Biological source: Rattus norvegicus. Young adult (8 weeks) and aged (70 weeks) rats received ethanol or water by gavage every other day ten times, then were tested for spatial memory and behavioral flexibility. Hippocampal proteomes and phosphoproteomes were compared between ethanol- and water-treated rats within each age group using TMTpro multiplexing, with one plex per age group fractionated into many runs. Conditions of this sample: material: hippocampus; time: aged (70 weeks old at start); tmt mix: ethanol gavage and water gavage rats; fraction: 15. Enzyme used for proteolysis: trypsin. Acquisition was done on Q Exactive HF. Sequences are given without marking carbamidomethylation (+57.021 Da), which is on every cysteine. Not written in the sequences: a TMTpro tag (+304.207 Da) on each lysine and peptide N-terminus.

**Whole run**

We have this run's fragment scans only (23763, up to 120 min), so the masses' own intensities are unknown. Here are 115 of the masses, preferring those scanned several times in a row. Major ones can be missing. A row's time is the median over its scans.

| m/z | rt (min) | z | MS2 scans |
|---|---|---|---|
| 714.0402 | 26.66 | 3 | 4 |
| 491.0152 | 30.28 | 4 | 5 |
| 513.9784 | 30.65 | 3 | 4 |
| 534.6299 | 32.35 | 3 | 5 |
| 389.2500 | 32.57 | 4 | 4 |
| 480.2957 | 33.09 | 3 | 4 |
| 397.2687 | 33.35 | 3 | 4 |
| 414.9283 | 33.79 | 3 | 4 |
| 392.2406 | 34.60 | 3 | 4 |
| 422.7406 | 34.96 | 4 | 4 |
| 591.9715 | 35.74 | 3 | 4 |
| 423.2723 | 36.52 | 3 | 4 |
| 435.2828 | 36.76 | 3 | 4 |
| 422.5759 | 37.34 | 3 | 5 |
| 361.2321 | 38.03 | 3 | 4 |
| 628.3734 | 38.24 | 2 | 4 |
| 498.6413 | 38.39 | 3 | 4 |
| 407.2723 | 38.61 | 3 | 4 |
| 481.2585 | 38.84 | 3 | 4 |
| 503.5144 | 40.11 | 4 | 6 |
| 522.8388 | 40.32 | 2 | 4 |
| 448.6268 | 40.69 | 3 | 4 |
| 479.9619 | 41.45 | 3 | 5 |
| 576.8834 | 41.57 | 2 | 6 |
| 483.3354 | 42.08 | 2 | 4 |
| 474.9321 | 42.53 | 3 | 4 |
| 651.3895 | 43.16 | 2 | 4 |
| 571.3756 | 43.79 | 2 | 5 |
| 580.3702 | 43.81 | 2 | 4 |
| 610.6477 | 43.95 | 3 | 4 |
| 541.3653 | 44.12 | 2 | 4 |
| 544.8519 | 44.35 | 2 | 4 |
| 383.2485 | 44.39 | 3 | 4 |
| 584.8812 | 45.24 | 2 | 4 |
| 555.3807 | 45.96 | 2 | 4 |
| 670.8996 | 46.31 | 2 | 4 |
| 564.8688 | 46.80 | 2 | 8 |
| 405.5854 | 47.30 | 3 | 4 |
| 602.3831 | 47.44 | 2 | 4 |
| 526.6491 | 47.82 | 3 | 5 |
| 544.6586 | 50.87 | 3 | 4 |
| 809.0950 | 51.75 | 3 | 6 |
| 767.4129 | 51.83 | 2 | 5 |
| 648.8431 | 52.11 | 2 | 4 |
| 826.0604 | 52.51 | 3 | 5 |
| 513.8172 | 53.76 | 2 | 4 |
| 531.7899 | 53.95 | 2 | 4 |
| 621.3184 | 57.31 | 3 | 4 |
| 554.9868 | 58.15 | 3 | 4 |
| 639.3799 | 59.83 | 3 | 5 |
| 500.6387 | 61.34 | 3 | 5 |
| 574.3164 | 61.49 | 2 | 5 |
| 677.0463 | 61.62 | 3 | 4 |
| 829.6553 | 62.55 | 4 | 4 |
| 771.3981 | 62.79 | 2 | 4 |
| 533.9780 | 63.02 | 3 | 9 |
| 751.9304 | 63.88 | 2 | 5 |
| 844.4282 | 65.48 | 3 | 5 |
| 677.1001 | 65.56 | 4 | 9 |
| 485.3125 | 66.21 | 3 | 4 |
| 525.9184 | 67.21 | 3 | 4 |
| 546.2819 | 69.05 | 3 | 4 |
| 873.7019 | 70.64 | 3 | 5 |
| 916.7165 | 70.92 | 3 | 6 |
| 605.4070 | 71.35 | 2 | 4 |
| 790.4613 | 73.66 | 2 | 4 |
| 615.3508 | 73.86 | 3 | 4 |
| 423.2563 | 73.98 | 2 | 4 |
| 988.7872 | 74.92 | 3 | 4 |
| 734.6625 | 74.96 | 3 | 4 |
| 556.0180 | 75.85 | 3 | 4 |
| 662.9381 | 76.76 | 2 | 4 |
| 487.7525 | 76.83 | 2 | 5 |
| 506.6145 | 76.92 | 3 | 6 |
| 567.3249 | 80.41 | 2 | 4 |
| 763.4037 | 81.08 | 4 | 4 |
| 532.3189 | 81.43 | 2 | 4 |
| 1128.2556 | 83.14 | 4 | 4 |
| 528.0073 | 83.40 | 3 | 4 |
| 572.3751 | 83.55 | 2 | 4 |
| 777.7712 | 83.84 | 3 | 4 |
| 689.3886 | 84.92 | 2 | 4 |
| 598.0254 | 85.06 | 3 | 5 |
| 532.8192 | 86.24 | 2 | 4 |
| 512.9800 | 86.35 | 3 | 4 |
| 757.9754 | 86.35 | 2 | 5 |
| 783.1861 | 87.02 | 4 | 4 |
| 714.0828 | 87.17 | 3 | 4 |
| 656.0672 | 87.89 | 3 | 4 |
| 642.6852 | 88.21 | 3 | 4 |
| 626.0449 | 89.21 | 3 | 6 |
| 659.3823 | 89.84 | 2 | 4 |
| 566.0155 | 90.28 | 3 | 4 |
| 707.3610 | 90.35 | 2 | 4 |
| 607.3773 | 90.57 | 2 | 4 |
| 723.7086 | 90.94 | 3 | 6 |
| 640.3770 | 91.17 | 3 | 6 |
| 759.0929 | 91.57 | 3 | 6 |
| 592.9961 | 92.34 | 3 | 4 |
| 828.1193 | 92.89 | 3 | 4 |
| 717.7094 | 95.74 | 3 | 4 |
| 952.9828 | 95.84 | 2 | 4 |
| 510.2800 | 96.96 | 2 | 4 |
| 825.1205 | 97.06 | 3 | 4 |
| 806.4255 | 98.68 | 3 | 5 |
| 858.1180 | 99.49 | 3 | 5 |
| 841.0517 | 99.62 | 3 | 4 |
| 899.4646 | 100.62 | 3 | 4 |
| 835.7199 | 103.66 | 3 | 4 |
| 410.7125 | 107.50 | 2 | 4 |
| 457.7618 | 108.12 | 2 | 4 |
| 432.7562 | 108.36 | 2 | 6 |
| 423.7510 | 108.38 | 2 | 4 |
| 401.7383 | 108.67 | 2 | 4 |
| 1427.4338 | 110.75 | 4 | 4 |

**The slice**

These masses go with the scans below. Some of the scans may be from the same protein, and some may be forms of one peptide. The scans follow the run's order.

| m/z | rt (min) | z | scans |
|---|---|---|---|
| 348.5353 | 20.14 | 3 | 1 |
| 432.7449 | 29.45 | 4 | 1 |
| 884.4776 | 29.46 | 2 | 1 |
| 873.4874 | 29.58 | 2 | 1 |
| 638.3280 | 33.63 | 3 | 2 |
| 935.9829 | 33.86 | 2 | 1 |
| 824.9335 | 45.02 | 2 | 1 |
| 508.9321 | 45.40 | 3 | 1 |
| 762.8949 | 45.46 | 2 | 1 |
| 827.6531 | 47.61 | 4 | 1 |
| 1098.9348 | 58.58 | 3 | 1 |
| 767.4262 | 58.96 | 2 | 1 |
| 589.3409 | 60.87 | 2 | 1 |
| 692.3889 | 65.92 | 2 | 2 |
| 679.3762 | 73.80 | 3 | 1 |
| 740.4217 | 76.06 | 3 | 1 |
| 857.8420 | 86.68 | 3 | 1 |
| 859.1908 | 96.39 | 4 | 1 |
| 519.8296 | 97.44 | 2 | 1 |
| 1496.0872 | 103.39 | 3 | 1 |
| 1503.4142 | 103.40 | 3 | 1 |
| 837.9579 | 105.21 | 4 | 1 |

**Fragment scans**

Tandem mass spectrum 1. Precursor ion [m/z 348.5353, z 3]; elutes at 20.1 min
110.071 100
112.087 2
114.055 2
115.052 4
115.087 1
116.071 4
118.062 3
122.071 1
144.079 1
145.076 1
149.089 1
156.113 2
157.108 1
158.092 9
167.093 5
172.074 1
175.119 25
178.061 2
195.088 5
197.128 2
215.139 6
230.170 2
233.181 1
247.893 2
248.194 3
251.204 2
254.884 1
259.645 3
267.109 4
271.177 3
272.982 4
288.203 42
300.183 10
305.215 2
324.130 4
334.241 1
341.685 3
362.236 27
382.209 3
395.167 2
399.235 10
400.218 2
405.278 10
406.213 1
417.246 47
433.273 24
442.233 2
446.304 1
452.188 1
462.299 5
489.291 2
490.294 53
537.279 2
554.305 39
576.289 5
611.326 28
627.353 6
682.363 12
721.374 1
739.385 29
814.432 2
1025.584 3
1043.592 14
Rank 1: GAGHEIR, probability 99%
Source protein: Fam49b protein (Cyrib, B2GUZ9)
Fragment ions: 110.07: H immonium, 490.29: b3, 417.25: y3, 288.20: y2, 554.31: y4, 611.33: y5, 362.24: b1, 175.12: y1, 433.27: b2, 1043.59: p, 682.36: y6, 399.24: y3-H2O, 405.28: a2, 158.09: y1-NH3, 627.35: b4, 195.09: internal-GH, 167.09: internal-GH-CO, 462.30: a3, 324.13: internal-GHE, 267.11: internal-HE, 271.18: y2-NH3, 341.69: y6(2+), 400.22: y3-NH3, 537.28: y4-NH3, 112.09: R-NH3 immonium, 305.22: whole tag, 395.17: internal-AGHE, 334.24: a1, 157.11: y1-H2O

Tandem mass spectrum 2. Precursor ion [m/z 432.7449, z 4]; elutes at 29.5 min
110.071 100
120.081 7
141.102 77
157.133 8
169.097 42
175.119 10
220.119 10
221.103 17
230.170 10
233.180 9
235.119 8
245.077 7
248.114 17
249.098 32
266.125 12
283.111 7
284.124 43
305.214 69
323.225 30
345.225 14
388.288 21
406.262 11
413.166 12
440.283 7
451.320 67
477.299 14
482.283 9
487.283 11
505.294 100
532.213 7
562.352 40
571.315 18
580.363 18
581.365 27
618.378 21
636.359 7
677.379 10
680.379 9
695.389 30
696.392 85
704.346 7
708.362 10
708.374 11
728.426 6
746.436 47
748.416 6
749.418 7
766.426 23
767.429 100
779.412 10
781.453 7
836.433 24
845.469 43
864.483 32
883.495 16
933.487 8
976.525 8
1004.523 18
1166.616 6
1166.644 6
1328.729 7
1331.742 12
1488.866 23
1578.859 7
Rank 1: no reliable match

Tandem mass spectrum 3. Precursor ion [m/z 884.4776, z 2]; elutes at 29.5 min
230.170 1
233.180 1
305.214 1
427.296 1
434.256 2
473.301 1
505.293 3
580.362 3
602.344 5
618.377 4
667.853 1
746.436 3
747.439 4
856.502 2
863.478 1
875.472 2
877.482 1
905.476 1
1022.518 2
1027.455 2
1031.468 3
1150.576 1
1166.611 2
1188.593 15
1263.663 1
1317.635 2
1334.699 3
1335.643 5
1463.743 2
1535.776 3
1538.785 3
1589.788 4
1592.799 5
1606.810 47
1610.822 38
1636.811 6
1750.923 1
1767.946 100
Rank 1: unassigned

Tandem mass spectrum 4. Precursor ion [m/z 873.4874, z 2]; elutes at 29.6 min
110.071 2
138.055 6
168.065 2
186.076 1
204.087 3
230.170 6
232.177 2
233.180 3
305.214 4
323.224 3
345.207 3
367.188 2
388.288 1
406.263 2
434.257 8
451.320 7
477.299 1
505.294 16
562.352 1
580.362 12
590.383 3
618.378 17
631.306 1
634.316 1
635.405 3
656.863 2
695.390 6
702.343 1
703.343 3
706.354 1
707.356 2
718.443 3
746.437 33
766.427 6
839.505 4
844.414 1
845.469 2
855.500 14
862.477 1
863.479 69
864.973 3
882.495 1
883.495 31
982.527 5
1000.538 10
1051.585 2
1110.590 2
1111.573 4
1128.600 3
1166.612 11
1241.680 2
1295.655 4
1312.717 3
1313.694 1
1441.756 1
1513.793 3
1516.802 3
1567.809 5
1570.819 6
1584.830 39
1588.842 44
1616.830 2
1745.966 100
Rank 1: EAIQHPADEK, probability 99%
Source protein: Fam49b protein (Cyrib, B2GUZ9)
Fragment ions: 1745.97: p, 863.48: y5, 746.44: b4, 883.50: b5, 618.38: b3, 505.29: b2, 855.50: a5, 580.36: y2, 1166.61: b8, 1000.54: y6, 434.26: b1, 451.32: y1, 766.43: y4, 695.39: y3, 982.53: y6-H2O, 1111.57: y7-NH3, 1295.66: b9, 305.21: whole tag, 1128.60: y7, 718.44: a4, 1312.72: y9, 864.97: p-NH3(2+), 590.38: a3, 1241.68: y8, 110.07: H immonium, 1110.59: y7-H2O, 1051.59: b7, 656.86: y9(2+), 845.47: y5-H2O, 406.26: a1, 477.30: a2, 562.35: y2-H2O

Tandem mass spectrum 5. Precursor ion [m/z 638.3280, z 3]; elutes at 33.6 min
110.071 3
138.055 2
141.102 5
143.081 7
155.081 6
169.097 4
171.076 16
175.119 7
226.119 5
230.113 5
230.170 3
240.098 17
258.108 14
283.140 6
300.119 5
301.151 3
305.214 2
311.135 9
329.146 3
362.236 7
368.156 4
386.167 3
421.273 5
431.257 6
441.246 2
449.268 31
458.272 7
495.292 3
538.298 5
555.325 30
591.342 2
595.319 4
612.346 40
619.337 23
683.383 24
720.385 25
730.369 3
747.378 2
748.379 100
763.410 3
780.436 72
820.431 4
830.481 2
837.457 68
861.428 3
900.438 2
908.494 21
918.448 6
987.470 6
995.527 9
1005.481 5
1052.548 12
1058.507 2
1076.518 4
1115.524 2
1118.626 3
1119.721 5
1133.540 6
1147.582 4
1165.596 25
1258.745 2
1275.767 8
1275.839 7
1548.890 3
Rank 1: GSP[+15.9949]GEP[+15.9949]GSAGPAGPP[+15.9949]GLR, probability 75%
Source protein: Collagen alpha-2(I) chain (Col1a2, P02466), if the peptide is right
Fragment ions: 748.38: b5, 780.44: y8, 837.46: y9, 612.35: y6, 449.27: b2, 555.33: y5, 1165.60: y13, 720.39: a5, 683.38: y7, 619.34: b4, 908.49: y10, 240.10: internal-SP[+15.9949]G-H2O, 171.08: internal-P[+15.9949]G, 258.11: internal-SP[+15.9949]G, 1052.55: y12, 995.53: y11, 143.08: internal-P[+15.9949]G-CO, 362.24: b1, 458.27: y4, 175.12: y1, 1133.54: b10, 987.47: b8-H2O, 918.45: b7, 283.14: internal-GPAG, 155.08: internal-GP, 431.26: b2-H2O, 300.12: internal-P[+15.9949]GE, 1005.48: b8, 538.30: y5-NH3, 226.12: internal-AGP, 141.10: internal-PA-CO, 421.27: a2, 820.43: y9-NH3, 1147.58: y13-H2O, 1076.52: b9, 595.32: y6-NH3, 169.10: internal-PA, 861.43: b6, 386.17: internal-P[+15.9949]GSAG, 329.15: internal-P[+15.9949]GSA, 763.41: y8-NH3, 730.37: b5-H2O, 1058.51: b9-H2O, 305.21: whole tag, 900.44: b7-H2O, 1115.52: b10-H2O, 591.34: a4, 441.25: y4-NH3

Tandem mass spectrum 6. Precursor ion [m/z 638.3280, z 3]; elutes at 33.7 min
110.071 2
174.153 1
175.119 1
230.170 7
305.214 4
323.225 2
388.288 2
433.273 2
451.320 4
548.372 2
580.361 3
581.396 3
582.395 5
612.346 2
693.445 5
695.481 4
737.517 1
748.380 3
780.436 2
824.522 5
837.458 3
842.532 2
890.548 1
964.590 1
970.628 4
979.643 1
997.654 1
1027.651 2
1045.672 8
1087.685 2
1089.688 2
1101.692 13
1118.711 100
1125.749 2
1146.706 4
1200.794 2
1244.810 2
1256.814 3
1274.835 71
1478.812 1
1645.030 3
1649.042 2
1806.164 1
Rank 1: GSP[+15.9949]GEP[+15.9949]GSAGPAGPP[+15.9949]GLR, probability 35%
Source protein: Collagen alpha-2(I) chain (Col1a2, P02466), if the peptide is right
Fragment ions: 305.21: whole tag, 748.38: b5, 837.46: y9, 780.44: y8, 612.35: y6, 175.12: y1

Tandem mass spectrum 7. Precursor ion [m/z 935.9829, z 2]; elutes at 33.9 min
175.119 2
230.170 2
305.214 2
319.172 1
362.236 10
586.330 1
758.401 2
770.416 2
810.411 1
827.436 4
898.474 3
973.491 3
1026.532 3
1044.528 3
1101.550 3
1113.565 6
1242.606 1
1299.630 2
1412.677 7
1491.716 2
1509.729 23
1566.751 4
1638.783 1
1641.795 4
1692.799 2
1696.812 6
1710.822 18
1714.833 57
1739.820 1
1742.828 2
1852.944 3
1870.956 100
Rank 1: GPP[+15.9949]GESGAAGPSGPIGSR, probability 90%
Source protein: a variant or close relative of Collagen alpha-2(I) chain (Col1a2, P02466)
Fragment ions: 1870.96: p, 1509.73: y17, 362.24: b1, 1412.68: y16, 1113.57: y13, 827.44: y9, 1044.53: b9, 1101.55: b10, 898.47: y10, 973.49: b8, 1026.53: y12, 770.42: y8, 758.40: b5, 305.21: whole tag, 1299.63: y15, 175.12: y1, 1491.72: y17-H2O, 586.33: y6, 810.41: y9-NH3, 1242.61: y14, 319.17: y3

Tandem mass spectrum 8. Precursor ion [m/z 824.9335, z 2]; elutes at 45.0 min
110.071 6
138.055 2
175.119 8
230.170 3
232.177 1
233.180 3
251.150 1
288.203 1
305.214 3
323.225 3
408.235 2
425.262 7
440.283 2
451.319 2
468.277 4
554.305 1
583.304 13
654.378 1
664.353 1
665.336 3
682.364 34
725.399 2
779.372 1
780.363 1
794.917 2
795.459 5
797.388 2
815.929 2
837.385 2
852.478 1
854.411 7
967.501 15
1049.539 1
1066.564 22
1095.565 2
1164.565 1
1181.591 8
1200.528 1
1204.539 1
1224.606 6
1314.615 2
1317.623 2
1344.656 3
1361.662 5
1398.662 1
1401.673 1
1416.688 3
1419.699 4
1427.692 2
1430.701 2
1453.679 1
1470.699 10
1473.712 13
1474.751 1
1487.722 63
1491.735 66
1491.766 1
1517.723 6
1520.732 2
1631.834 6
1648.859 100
Rank 1: YDVIGDQEHLR, probability 99%
Source protein: Rap1 GTPase-activating protein (Rap1gap, A0A8I5ZN32)
Fragment ions: 1648.86: p, 1066.56: y9, 967.50: b6, 583.30: b2, 1181.59: y10, 175.12: y1, 425.26: y3, 854.41: y7, 1224.61: b8, 110.07: H immonium, 795.46: b4, 1361.66: b9, 468.28: b1, 305.21: whole tag, 665.34: y5-NH3, 815.93: p-H2O(2+), 440.28: a1, 837.39: y7-NH3, 408.24: y3-NH3, 1095.57: b7, 797.39: y6, 1049.54: y9-NH3, 780.36: y6-NH3, 554.31: y4, 288.20: y2, 1164.57: y10-NH3, 1474.75: b10, 654.38: a3, 779.37: y6-H2O, 852.48: b5

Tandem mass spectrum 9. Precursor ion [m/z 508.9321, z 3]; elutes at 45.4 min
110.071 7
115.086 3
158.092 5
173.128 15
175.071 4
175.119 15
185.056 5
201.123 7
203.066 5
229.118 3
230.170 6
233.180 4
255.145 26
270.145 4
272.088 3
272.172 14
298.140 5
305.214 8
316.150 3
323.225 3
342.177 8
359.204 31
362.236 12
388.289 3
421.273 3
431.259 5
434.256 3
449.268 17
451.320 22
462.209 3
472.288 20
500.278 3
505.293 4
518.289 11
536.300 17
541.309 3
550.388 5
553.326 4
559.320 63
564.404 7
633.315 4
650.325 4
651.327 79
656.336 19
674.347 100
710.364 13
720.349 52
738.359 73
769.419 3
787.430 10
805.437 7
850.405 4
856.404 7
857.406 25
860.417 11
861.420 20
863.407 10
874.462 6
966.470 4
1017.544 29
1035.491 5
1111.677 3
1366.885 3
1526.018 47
Rank 1: GSSDSLDSLSPR, probability 99%
Source protein: Neurabin-1 (Ppp1r9a, O35867)
Fragment ions: 674.35: y6, 651.33: b4, 738.36: b5, 559.32: y5, 720.35: b5-H2O, 359.20: y3, 255.15: y2-NH3, 472.29: y4, 656.34: y6-H2O, 449.27: b2, 536.30: b3, 175.12: y1, 173.13: internal-SL-CO, 272.17: y2, 710.36: a5, 362.24: b1, 518.29: b3-H2O, 787.43: y7, 342.18: y3-NH3, 305.21: whole tag, 201.12: internal-SL, 874.46: y8, 431.26: b2-H2O, 203.07: internal-SD, 185.06: internal-SD-H2O, 298.14: internal-DSL-H2O, 158.09: y1-NH3, 1035.49: b8-H2O, 633.32: b4-H2O, 175.07: internal-SS, 966.47: b7, 541.31: y5-H2O, 769.42: y7-H2O, 229.12: internal-LD, 421.27: a2, 316.15: internal-DSL

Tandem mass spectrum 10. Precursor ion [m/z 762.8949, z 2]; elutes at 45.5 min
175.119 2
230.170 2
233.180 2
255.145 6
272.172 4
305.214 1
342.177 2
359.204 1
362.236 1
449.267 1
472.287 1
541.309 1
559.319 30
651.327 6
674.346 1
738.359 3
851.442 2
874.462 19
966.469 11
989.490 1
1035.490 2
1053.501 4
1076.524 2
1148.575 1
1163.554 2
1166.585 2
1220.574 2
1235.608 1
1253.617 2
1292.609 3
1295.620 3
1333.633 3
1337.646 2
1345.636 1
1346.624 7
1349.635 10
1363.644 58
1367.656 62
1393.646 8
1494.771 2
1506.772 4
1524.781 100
Same neutral mass as scan 9, at another charge and at about the same time. Shared peaks include scan 9's b7, y1, y2, y3, y4, y5, y6 and y8.
Rank 1: GSSDSLDSLSPR, probability 99%
Source protein: Neurabin-1 (Ppp1r9a, O35867)
Fragment ions: 1524.78: p, 559.32: y5, 874.46: y8, 966.47: b7, 651.33: b4, 255.15: y2-NH3, 1053.50: b8, 272.17: y2, 738.36: b5, 342.18: y3-NH3, 1253.62: b10, 1035.49: b8-H2O, 175.12: y1, 1166.59: b9, 1163.55: y11, 851.44: b6, 1076.52: y10, 362.24: b1, 359.20: y3, 674.35: y6, 1148.58: b9-H2O, 1235.61: b10-H2O, 472.29: y4, 305.21: whole tag, 989.49: y9, 449.27: b2, 541.31: y5-H2O

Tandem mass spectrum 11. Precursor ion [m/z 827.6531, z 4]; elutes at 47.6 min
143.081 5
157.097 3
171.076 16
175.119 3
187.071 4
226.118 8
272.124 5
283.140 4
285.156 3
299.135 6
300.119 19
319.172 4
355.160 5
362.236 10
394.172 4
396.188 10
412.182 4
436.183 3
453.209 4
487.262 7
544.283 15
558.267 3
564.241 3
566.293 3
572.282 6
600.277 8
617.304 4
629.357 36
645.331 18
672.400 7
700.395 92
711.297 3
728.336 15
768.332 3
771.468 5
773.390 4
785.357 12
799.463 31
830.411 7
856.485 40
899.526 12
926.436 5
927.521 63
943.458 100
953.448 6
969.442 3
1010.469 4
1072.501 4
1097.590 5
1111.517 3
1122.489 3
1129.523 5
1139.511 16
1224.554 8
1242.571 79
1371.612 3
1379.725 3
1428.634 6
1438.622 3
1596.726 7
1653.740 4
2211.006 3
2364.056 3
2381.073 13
Rank 1: GPP[+15.9949]GAVGAP[+15.9949]GPQGFQGPAGEP[+15.9949]GEP[+15.9949]GQTGPAGSR, probability 70%
Source protein: Collagen alpha-2(I) chain (Col1a2, P02466), if the peptide is right
Fragment ions: 943.46: y10, 700.40: b5, 1242.57: y13, 927.52: b8, 856.49: b7, 629.36: b4, 799.46: b6, 300.12: internal-GEP[+15.9949], 645.33: y7, 171.08: internal-P[+15.9949]G, 544.28: y6, 2381.07: y25, 899.53: a8, 396.19: internal-P[+15.9949]GPQ, 362.24: b1, 600.28: internal-P[+15.9949]GPQGF, 1224.55: y13-H2O, 226.12: internal-PQ, 672.40: a5, 830.41: y9, 487.26: y5, 1596.73: y17, 1428.63: y15, 299.14: internal-P[+15.9949]GQ, 926.44: y10-NH3, 143.08: internal-P[+15.9949]G-CO, 1129.52: y12, 771.47: a6, 1097.59: b10, 355.16: internal-PAGE, 1653.74: y18, 773.39: y8, 319.17: y3, 453.21: internal-P[+15.9949]GPQG, 283.14: internal-GPQ, 1072.50: y11, 187.07: internal-GE, 285.16: internal-GAVG, 558.27: internal-PQGFQ, 2364.06: y25-NH3, 2211.01: y23, 1379.73: b13, 1111.52: y12-H2O, 175.12: y1, 157.10: internal-VG, 1371.61: y14

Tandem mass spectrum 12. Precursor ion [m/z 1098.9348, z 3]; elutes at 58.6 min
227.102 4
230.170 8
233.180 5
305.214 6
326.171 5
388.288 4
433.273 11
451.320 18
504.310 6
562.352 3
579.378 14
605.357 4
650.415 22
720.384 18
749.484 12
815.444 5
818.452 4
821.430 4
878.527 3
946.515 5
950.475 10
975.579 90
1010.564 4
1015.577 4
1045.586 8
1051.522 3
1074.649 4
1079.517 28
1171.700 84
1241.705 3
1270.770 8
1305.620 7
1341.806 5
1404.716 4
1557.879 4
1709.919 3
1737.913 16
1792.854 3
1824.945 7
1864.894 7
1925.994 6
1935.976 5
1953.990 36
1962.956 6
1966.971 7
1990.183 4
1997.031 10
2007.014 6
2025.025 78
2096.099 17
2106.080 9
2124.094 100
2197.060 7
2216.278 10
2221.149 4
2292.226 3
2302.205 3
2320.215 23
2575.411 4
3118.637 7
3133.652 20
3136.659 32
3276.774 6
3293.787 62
Rank 1: QATDTEEPEKSEAVPVPEVAQK, probability 99%
Source protein: Neurabin-1 (Ppp1r9a, O35867)
Fragment ions: 2124.09: b14, 975.58: y6, 1171.70: y8, 2025.03: b13, 1953.99: b12, 1079.52: b7, 2320.22: b16, 650.42: y3, 451.32: y1, 720.38: b4, 2096.10: a14, 1737.91: b10, 579.38: y2, 749.48: y4, 433.27: b1, 1997.03: a13, 2216.28: y15, 950.48: b6, 2106.08: b14-H2O, 1270.77: y9, 1824.95: b11, 1305.62: b9, 305.21: whole tag, 2007.01: b13-H2O, 504.31: b2, 1925.99: a12, 946.52: internal-PEKSEA, 1935.98: b12-H2O, 1341.81: y10, 326.17: internal-VPE, 2221.15: b15, 1074.65: y7, 1557.88: y12, 227.10: internal-EP, 821.43: b5, 2575.41: y18, 1990.18: y13, 605.36: b3, 1709.92: a10, 2292.23: a16, 878.53: y5, 2302.21: b16-H2O, 1051.52: a7, 562.35: y2-NH3

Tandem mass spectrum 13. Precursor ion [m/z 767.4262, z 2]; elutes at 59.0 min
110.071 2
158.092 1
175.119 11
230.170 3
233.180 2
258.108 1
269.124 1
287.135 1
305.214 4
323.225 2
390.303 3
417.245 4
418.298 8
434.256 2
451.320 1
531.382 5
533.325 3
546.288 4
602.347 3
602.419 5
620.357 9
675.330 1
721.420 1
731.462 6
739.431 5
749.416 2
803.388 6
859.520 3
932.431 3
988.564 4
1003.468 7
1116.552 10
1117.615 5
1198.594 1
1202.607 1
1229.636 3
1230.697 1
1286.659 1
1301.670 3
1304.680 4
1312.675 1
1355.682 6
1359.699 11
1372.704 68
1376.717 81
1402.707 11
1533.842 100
Rank 1: LLAEQEELER, probability 99%
Source protein: Switching B-cell complex subunit SWAP70 (Swap70, D3ZRE7)
Fragment ions: 1533.84: p, 175.12: y1, 1116.55: y9, 418.30: b1, 1003.47: y8, 803.39: y6, 731.46: b4, 531.38: b2, 1117.62: b7, 602.42: b3, 988.56: b6, 417.25: y3, 546.29: y4, 305.21: whole tag, 390.30: a1, 859.52: b5, 932.43: y7, 287.14: y2-NH3, 1230.70: b8, 158.09: y1-NH3, 675.33: y5

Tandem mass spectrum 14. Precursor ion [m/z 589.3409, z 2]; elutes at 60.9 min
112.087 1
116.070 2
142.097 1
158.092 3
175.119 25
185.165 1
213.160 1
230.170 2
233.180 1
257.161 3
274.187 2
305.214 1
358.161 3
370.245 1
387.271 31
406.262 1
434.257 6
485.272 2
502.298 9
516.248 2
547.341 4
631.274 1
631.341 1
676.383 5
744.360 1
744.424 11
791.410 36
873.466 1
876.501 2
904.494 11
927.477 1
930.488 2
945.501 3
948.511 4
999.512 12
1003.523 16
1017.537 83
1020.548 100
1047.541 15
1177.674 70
Rank 1: ELEDLVR, probability 99%
Source protein: NAD-dependent protein deacetylase sirtuin-2 (Sirt2, Q5RJQ4)
Fragment ions: 1177.67: p, 791.41: b4, 387.27: y3, 175.12: y1, 904.49: b5, 744.42: y6, 502.30: y4, 434.26: b1, 676.38: b3, 547.34: b2, 257.16: y2-NH3, 158.09: y1-NH3, 358.16: internal-LED, 274.19: y2, 876.50: a5, 485.27: y4-NH3, 631.34: y5, 370.25: y3-NH3, 112.09: R-NH3 immonium, 305.21: whole tag, 406.26: a1

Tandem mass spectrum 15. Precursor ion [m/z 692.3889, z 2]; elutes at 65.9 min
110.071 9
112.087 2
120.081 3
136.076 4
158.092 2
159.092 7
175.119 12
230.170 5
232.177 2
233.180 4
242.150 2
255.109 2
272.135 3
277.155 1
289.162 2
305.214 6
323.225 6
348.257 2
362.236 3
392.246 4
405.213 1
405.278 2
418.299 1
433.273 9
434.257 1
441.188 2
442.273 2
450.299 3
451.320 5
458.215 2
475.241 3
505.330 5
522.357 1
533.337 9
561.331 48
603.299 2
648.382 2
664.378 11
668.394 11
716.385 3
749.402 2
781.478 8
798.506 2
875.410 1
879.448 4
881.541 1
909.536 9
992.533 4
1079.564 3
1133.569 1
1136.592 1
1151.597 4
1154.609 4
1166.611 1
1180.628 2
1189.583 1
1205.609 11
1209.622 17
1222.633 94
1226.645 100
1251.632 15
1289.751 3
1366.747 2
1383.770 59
Rank 1: SIYLQWNR, probability 99%
Source protein: Leucine-rich repeat transmembrane neuronal protein 4 (Lrrtm4, B4F7C5)
Fragment ions: 1383.77: p, 175.12: y1, 668.39: b3, 909.54: b5, 781.48: b4, 159.09: W immonium, 305.21: whole tag, 505.33: b2, 136.08: Y immonium, 879.45: y6, 392.25: b1, 992.53: y7, 272.14: y2-NH3, 716.39: y5, 475.24: y3, 158.09: y1-NH3, 458.22: y3-NH3, 603.30: y4, 112.09: R-NH3 immonium, 289.16: y2, 881.54: a5

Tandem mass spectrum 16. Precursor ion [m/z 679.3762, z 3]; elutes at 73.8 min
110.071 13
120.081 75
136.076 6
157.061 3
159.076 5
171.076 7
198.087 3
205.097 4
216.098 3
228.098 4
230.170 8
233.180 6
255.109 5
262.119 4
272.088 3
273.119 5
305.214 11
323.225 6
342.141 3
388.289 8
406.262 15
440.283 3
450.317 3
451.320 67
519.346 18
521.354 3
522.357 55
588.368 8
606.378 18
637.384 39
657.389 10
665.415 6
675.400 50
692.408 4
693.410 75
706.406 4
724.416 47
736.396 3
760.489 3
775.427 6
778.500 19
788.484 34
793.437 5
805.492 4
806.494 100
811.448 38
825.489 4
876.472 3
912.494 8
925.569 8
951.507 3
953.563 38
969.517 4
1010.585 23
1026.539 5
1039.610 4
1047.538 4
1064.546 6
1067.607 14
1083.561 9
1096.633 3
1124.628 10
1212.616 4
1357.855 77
Rank 1: TISSLFGGGTSSDAK, probability 99%
Source protein: Hypoxia up-regulated protein 1 (Hyou1, Q63617)
Fragment ions: 806.49: b5, 120.08: F immonium, 693.41: b4, 451.32: y1, 522.36: y2, 675.40: b4-H2O, 724.42: y4, 637.38: y3, 811.45: y5, 953.56: b6, 788.48: b5-H2O, 1010.59: b7, 778.50: a5, 519.35: b2, 606.38: b3, 406.26: b1, 1067.61: b8, 305.21: whole tag, 1124.63: b9, 1083.56: y9, 588.37: b3-H2O, 925.57: a6, 912.49: y6, 665.42: a4, 159.08: internal-GT, 793.44: y5-H2O, 273.12: internal-GGGT, 1026.54: y8, 205.10: internal-FG, 706.41: y4-H2O, 969.52: y7, 1039.61: a8, 262.12: internal-FGG, 1212.62: y10-H2O, 951.51: y7-H2O, 1096.63: a9, 198.09: internal-GGT-H2O, 216.10: internal-GGT

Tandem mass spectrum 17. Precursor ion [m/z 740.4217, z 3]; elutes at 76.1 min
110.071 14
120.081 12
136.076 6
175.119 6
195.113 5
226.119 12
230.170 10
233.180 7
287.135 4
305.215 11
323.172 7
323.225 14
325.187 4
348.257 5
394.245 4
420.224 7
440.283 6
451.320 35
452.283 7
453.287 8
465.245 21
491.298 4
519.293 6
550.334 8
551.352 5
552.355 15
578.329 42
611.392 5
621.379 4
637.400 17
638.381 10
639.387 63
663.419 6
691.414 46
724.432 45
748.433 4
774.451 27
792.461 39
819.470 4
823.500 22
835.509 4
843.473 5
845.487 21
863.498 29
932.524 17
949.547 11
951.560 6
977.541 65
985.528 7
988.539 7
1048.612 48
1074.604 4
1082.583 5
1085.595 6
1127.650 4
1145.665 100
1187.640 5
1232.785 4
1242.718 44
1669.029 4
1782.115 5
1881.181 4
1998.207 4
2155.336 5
Rank 1: CIITANPPPQVSWK, probability 99%
Source protein: Striated muscle-specific serine/threonine-protein kinase (Speg, Q63638)
Fragment ions: 1145.67: y7, 977.54: b6, 1048.61: y6, 691.41: b3, 724.43: y3, 1242.72: y8, 578.33: b2, 792.46: b4, 451.32: y1, 863.50: b5, 774.45: b4-H2O, 823.50: y4, 465.25: b1, 845.49: b5-H2O, 637.40: y2, 226.12: internal-PQ, 305.22: whole tag, 949.55: a6, 550.33: a2, 420.22: internal-PPPQ, 323.17: internal-PPQ, 663.42: a3, 951.56: y5, 519.29: internal-PPPQV, 195.11: internal-PP, 325.19: internal-PQV, 287.14: internal-TAN, 835.51: a5, 1074.60: b7, 1127.65: y7-H2O

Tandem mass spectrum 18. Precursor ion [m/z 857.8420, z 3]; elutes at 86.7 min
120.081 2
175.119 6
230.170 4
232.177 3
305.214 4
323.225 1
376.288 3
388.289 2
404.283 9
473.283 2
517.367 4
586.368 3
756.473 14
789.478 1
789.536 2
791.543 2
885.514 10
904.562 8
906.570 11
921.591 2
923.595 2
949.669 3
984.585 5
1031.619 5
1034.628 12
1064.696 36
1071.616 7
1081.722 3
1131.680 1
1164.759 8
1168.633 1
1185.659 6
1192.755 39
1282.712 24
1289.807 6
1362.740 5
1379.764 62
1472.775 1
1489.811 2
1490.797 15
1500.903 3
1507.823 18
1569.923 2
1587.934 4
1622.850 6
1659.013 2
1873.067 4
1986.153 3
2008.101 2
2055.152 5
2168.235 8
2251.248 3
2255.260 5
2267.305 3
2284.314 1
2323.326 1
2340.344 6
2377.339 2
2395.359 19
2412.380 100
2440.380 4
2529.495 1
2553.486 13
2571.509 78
Rank 1: VLKDQPPNSVEGLLNALR, probability 99%
Source protein: Fam49b protein (Cyrib, B2GUZ9)
Fragment ions: 2571.51: p, 1379.76: y13, 1192.76: b5, 1064.70: b4, 1282.71: y12, 1507.82: y14, 1490.80: y14-NH3, 756.47: y7, 885.51: y8, 404.28: b1, 2168.24: y17, 1164.76: a5, 1071.62: y10, 175.12: y1, 1622.85: y15, 1289.81: b6, 1185.66: y11, 1362.74: y13-NH3, 984.59: y9, 2055.15: y16, 1873.07: b12, 517.37: b2, 305.21: whole tag, 1587.93: b9, 949.67: b3, 1500.90: b8, 376.29: a1, 1986.15: b13, 2267.31: b16-NH3, 586.37: y5, 1489.81: y14-H2O, 473.28: y4, 1569.92: b9-H2O, 1168.63: y11-NH3, 2284.31: b16, 789.48: internal-LKDQ

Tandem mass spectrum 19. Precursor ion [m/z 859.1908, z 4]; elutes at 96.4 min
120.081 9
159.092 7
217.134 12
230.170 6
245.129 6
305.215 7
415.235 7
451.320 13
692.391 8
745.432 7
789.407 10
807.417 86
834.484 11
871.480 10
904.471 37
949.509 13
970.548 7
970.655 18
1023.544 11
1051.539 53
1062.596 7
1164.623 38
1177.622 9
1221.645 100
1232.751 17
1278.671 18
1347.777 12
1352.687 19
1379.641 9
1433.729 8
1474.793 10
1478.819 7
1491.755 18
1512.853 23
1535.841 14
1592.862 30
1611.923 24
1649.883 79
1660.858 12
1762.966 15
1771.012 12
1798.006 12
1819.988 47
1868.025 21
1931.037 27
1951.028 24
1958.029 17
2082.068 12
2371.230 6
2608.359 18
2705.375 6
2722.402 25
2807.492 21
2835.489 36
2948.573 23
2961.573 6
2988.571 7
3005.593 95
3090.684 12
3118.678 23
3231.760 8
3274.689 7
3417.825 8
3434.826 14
Rank 1: TGQTDPFLGMMMGLGGGMDFDSKK, probability 99%
Source protein: NAD-dependent protein deacetylase sirtuin-2 (Sirt2, Q5RJQ4)
Fragment ions: 1221.65: b9, 807.42: b5, 1649.88: y10, 1051.54: b7, 1819.99: y12, 1164.62: b8, 904.47: b6, 1592.86: y9, 1951.03: y13, 1352.69: b10, 970.66: y3, 1232.75: y5, 1762.97: y11, 1535.84: y8, 451.32: y1, 217.13: internal-PF-CO, 2082.07: y14, 1347.78: y6, 1023.54: a7, 789.41: b5-H2O, 120.08: F immonium, 692.39: b4, 415.24: internal-PFLG, 305.22: whole tag, 1478.82: y7, 245.13: internal-PF

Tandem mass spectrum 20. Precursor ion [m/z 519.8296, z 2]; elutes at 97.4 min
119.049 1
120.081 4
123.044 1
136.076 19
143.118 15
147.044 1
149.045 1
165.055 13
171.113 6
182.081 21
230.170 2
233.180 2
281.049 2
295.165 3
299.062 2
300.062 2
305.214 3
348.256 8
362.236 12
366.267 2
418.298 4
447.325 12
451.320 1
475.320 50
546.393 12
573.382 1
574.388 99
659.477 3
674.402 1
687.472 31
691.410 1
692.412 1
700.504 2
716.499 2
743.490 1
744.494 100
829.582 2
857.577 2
Rank 1: GLVLGIY, probability 99%
Source protein: Cytosol aminopeptidase (Lap3, Q68FS4)
Fragment ions: 744.49: b5, 574.39: b3, 475.32: b2, 687.47: b4, 182.08: y1, 136.08: Y immonium, 143.12: internal-LG-CO, 546.39: a3, 447.33: a2, 362.24: b1, 171.11: internal-LG, 659.48: a4, 295.17: y2, 305.21: whole tag, 829.58: a6, 857.58: b6, 716.50: a5

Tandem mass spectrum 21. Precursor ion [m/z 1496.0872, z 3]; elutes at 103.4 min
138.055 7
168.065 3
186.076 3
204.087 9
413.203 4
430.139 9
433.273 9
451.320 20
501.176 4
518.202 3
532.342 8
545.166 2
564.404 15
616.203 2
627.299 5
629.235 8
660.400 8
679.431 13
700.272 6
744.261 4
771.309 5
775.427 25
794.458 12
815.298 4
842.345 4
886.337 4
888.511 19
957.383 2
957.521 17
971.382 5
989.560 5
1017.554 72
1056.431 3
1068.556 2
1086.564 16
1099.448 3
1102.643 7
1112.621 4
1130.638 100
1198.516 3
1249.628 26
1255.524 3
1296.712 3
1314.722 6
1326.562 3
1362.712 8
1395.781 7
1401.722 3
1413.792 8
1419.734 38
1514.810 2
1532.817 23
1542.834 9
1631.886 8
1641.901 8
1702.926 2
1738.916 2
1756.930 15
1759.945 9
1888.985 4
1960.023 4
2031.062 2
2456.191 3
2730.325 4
Rank 1: QVQDLELPSVEVDPCGDAQAAAEGAVLGLYEYDDLK, probability 99%
Source protein: Cytosol aminopeptidase (Lap3, Q68FS4)
Fragment ions: 1130.64: b7, 1017.55: b6, 1419.73: y9, 1249.63: y7, 775.43: b4, 1532.82: y10, 451.32: y1, 888.51: b5, 957.52: y5, 1086.56: y6, 1756.93: b13, 564.40: y2, 679.43: y3, 794.46: y4, 1759.95: y13, 430.14: internal-DPCG, 433.27: b1, 1542.83: b11, 1413.79: b10, 1362.71: y8, 660.40: b3, 629.24: internal-PCGDAQ, 532.34: b2, 1631.89: y11, 1641.90: b12, 1395.78: b10-H2O, 1102.64: a7, 1314.72: b9, 627.30: internal-PSVEVD, 989.56: a6, 501.18: internal-PCGDA, 1112.62: b7-H2O, 413.20: internal-PSVE, 1960.02: y15, 1888.99: y14, 2730.33: y23, 2456.19: b20, 1296.71: b9-H2O, 1401.72: y9-H2O, 1068.56: y6-H2O, 1702.93: y12, 1738.92: b13-H2O, 2031.06: y16, 1514.81: y10-H2O

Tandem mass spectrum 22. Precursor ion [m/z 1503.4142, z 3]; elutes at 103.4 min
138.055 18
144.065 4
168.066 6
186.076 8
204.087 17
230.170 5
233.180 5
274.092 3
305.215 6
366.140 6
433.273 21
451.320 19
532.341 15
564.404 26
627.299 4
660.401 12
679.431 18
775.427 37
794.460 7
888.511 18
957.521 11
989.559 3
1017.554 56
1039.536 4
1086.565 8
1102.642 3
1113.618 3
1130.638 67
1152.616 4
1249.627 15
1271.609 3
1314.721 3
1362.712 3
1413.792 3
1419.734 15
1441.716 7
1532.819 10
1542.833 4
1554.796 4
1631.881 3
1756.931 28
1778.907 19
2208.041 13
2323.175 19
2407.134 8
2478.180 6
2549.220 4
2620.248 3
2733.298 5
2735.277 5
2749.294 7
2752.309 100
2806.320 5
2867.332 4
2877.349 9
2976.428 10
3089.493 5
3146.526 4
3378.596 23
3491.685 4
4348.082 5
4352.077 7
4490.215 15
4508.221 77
Compared with scan 21, the neutral mass is about 21.98 Da heavier. Shared peaks include scan 21's y4, y5, y6, y7, y8, y9, y10 and y11. Moved by the same mass: scan 21's b20 to 2478.18, y23 to 2752.31.
Rank 1: QVQDLELPSVEVDPCGDAQAAAEGAVLGLYEYDDLK with a sodium ion in place of a proton (+21.982 Da) (unlocalised), probability 90%
Source protein: Cytosol aminopeptidase (Lap3, Q68FS4)
Fragment ions: 2752.31: y23, 4508.22: p, 1130.64: b7, 1017.55: b6, 775.43: b4, 1756.93: b13, 564.40: y2, 3378.60: y29, 433.27: b1, 451.32: y1, 679.43: y3, 888.51: b5, 1419.73: y9, 1249.63: y7, 532.34: b2, 2208.04: b17, 660.40: b3, 957.52: y5, 1532.82: y10, 2976.43: b26, 2877.35: b25, 1086.57: y6, 2407.13: b19, 794.46: y4, 2749.29: b23, 305.22: whole tag, 2478.18: b20, 2806.32: b24, 3089.49: b27, 2735.28: y23-NH3, 2549.22: b21, 1542.83: b11, 2867.33: y24, 627.30: internal-PSVEVD, 3491.69: y30, 3146.53: b28, 1362.71: y8, 1102.64: a7, 1314.72: b9, 1413.79: b10, 1631.88: y11, 1113.62: b7-NH3, 989.56: a6, 2620.25: b22

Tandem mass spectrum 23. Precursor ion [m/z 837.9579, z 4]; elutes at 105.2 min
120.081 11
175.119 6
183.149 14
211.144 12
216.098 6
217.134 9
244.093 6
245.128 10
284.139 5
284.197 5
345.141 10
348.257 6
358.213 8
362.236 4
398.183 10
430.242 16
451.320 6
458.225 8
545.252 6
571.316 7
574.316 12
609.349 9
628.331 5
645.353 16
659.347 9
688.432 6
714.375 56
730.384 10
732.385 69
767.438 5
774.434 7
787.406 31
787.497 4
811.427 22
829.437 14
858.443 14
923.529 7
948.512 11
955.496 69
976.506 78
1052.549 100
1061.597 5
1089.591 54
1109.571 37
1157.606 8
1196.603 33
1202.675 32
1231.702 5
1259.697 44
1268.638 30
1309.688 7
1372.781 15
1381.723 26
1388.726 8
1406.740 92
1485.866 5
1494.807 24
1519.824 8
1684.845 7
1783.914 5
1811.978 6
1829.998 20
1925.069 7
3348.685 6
Rank 1: GPDASPFLLGLLTNELPLSGPPAGATQPSAR, probability 99%
Source protein: Iron-sulfur cluster assembly factor IBA57, mitochondrial (Iba57, D4ADG2)
Fragment ions: 1052.55: y11, 1406.74: y15, 976.51: b7, 955.50: y10, 732.39: b5, 714.38: b5-H2O, 1089.59: b8, 1259.70: b10, 1109.57: y12, 1196.60: y13, 1202.68: b9, 787.41: y8, 811.43: b6-H2O, 1830.00: b15, 430.24: y4, 645.35: b4, 1372.78: b11, 183.15: internal-LP-CO, 858.44: y9, 829.44: b6, 211.14: internal-LP, 574.32: b3, 120.08: F immonium, 948.51: a7, 730.38: y7, 345.14: internal-TNE, 245.13: internal-PF, 659.35: y6, 217.13: internal-PF-CO, 1519.82: y16, 358.21: internal-PFL, 1388.73: y15-H2O, 458.23: internal-LTNE, 1925.07: b16-H2O, 1309.69: y14, 216.10: internal-TN, 1811.98: b15-H2O, 175.12: y1, 244.09: internal-NE, 1485.87: b12, 284.20: internal-LLG, 1061.60: a8, 1231.70: a10, 362.24: b1

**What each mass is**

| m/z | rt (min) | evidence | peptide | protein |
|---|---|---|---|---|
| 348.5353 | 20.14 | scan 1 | GAGHEIR | Cyrib |
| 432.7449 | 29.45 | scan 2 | unlabelled | - |
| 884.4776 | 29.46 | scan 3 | unlabelled | - |
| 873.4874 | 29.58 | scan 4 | EAIQHPADEK | Cyrib |
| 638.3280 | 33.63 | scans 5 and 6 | GSP[+15.9949]GEP[+15.9949]GSAGPAGPP[+15.9949]GLR (uncertain) | Col1a2, if the peptide is right |
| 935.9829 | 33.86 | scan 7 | GPP[+15.9949]GESGAAGPSGPIGSR | a variant or close relative of Col1a2 |
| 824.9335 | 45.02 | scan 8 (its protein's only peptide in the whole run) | YDVIGDQEHLR | Rap1gap (rests on one peptide) |
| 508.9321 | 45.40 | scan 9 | GSSDSLDSLSPR | Ppp1r9a |
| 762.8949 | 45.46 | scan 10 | GSSDSLDSLSPR | Ppp1r9a |
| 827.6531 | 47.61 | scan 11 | GPP[+15.9949]GAVGAP[+15.9949]GPQGFQGPAGEP[+15.9949]GEP[+15.9949]GQTGPAGSR (uncertain) | Col1a2, if the peptide is right |
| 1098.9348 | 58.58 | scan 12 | QATDTEEPEKSEAVPVPEVAQK | Ppp1r9a |
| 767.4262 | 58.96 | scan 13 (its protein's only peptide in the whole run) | LLAEQEELER | Swap70 (rests on one peptide) |
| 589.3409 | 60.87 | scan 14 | ELEDLVR | Sirt2 |
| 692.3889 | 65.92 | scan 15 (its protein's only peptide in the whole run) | SIYLQWNR | Lrrtm4 (rests on one peptide) |
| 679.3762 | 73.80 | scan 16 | TISSLFGGGTSSDAK | Hyou1 |
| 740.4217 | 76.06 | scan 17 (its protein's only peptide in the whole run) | CIITANPPPQVSWK | Speg (rests on one peptide) |
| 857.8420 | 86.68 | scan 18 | VLKDQPPNSVEGLLNALR | Cyrib |
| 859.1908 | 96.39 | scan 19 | TGQTDPFLGMMMGLGGGMDFDSKK | Sirt2 |
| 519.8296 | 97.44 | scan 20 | GLVLGIY | Lap3 |
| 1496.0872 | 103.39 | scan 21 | QVQDLELPSVEVDPCGDAQAAAEGAVLGLYEYDDLK | Lap3 |
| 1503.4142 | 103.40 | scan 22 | QVQDLELPSVEVDPCGDAQAAAEGAVLGLYEYDDLK and a sodium ion in place of a proton (+21.982 Da), position not fixed by the fragments | Lap3 |
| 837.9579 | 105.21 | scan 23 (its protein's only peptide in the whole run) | GPDASPFLLGLLTNELPLSGPPAGATQPSAR | Iba57 (rests on one peptide) |

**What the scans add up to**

- Scans 1, 4 and 18: 3 peptides of Fam49b protein (Cyrib, B2GUZ9). These scans cover residues 58-74 and 287-304 of its 324 residues.
- Scans 9, 10 and 12: 2 peptides of Neurabin-1 (Ppp1r9a, O35867). These scans cover residues 183-194 and 264-285 of its 1095 residues.
- Scans 14 and 19: 2 peptides of NAD-dependent protein deacetylase sirtuin-2 (Sirt2, Q5RJQ4). These scans cover residues 253-276 and 302-308 of its 350 residues.
- Scans 20, 21 and 22: 2 peptides of Cytosol aminopeptidase (Lap3, Q68FS4). These scans cover residues 35-41 and 131-166 of its 519 residues.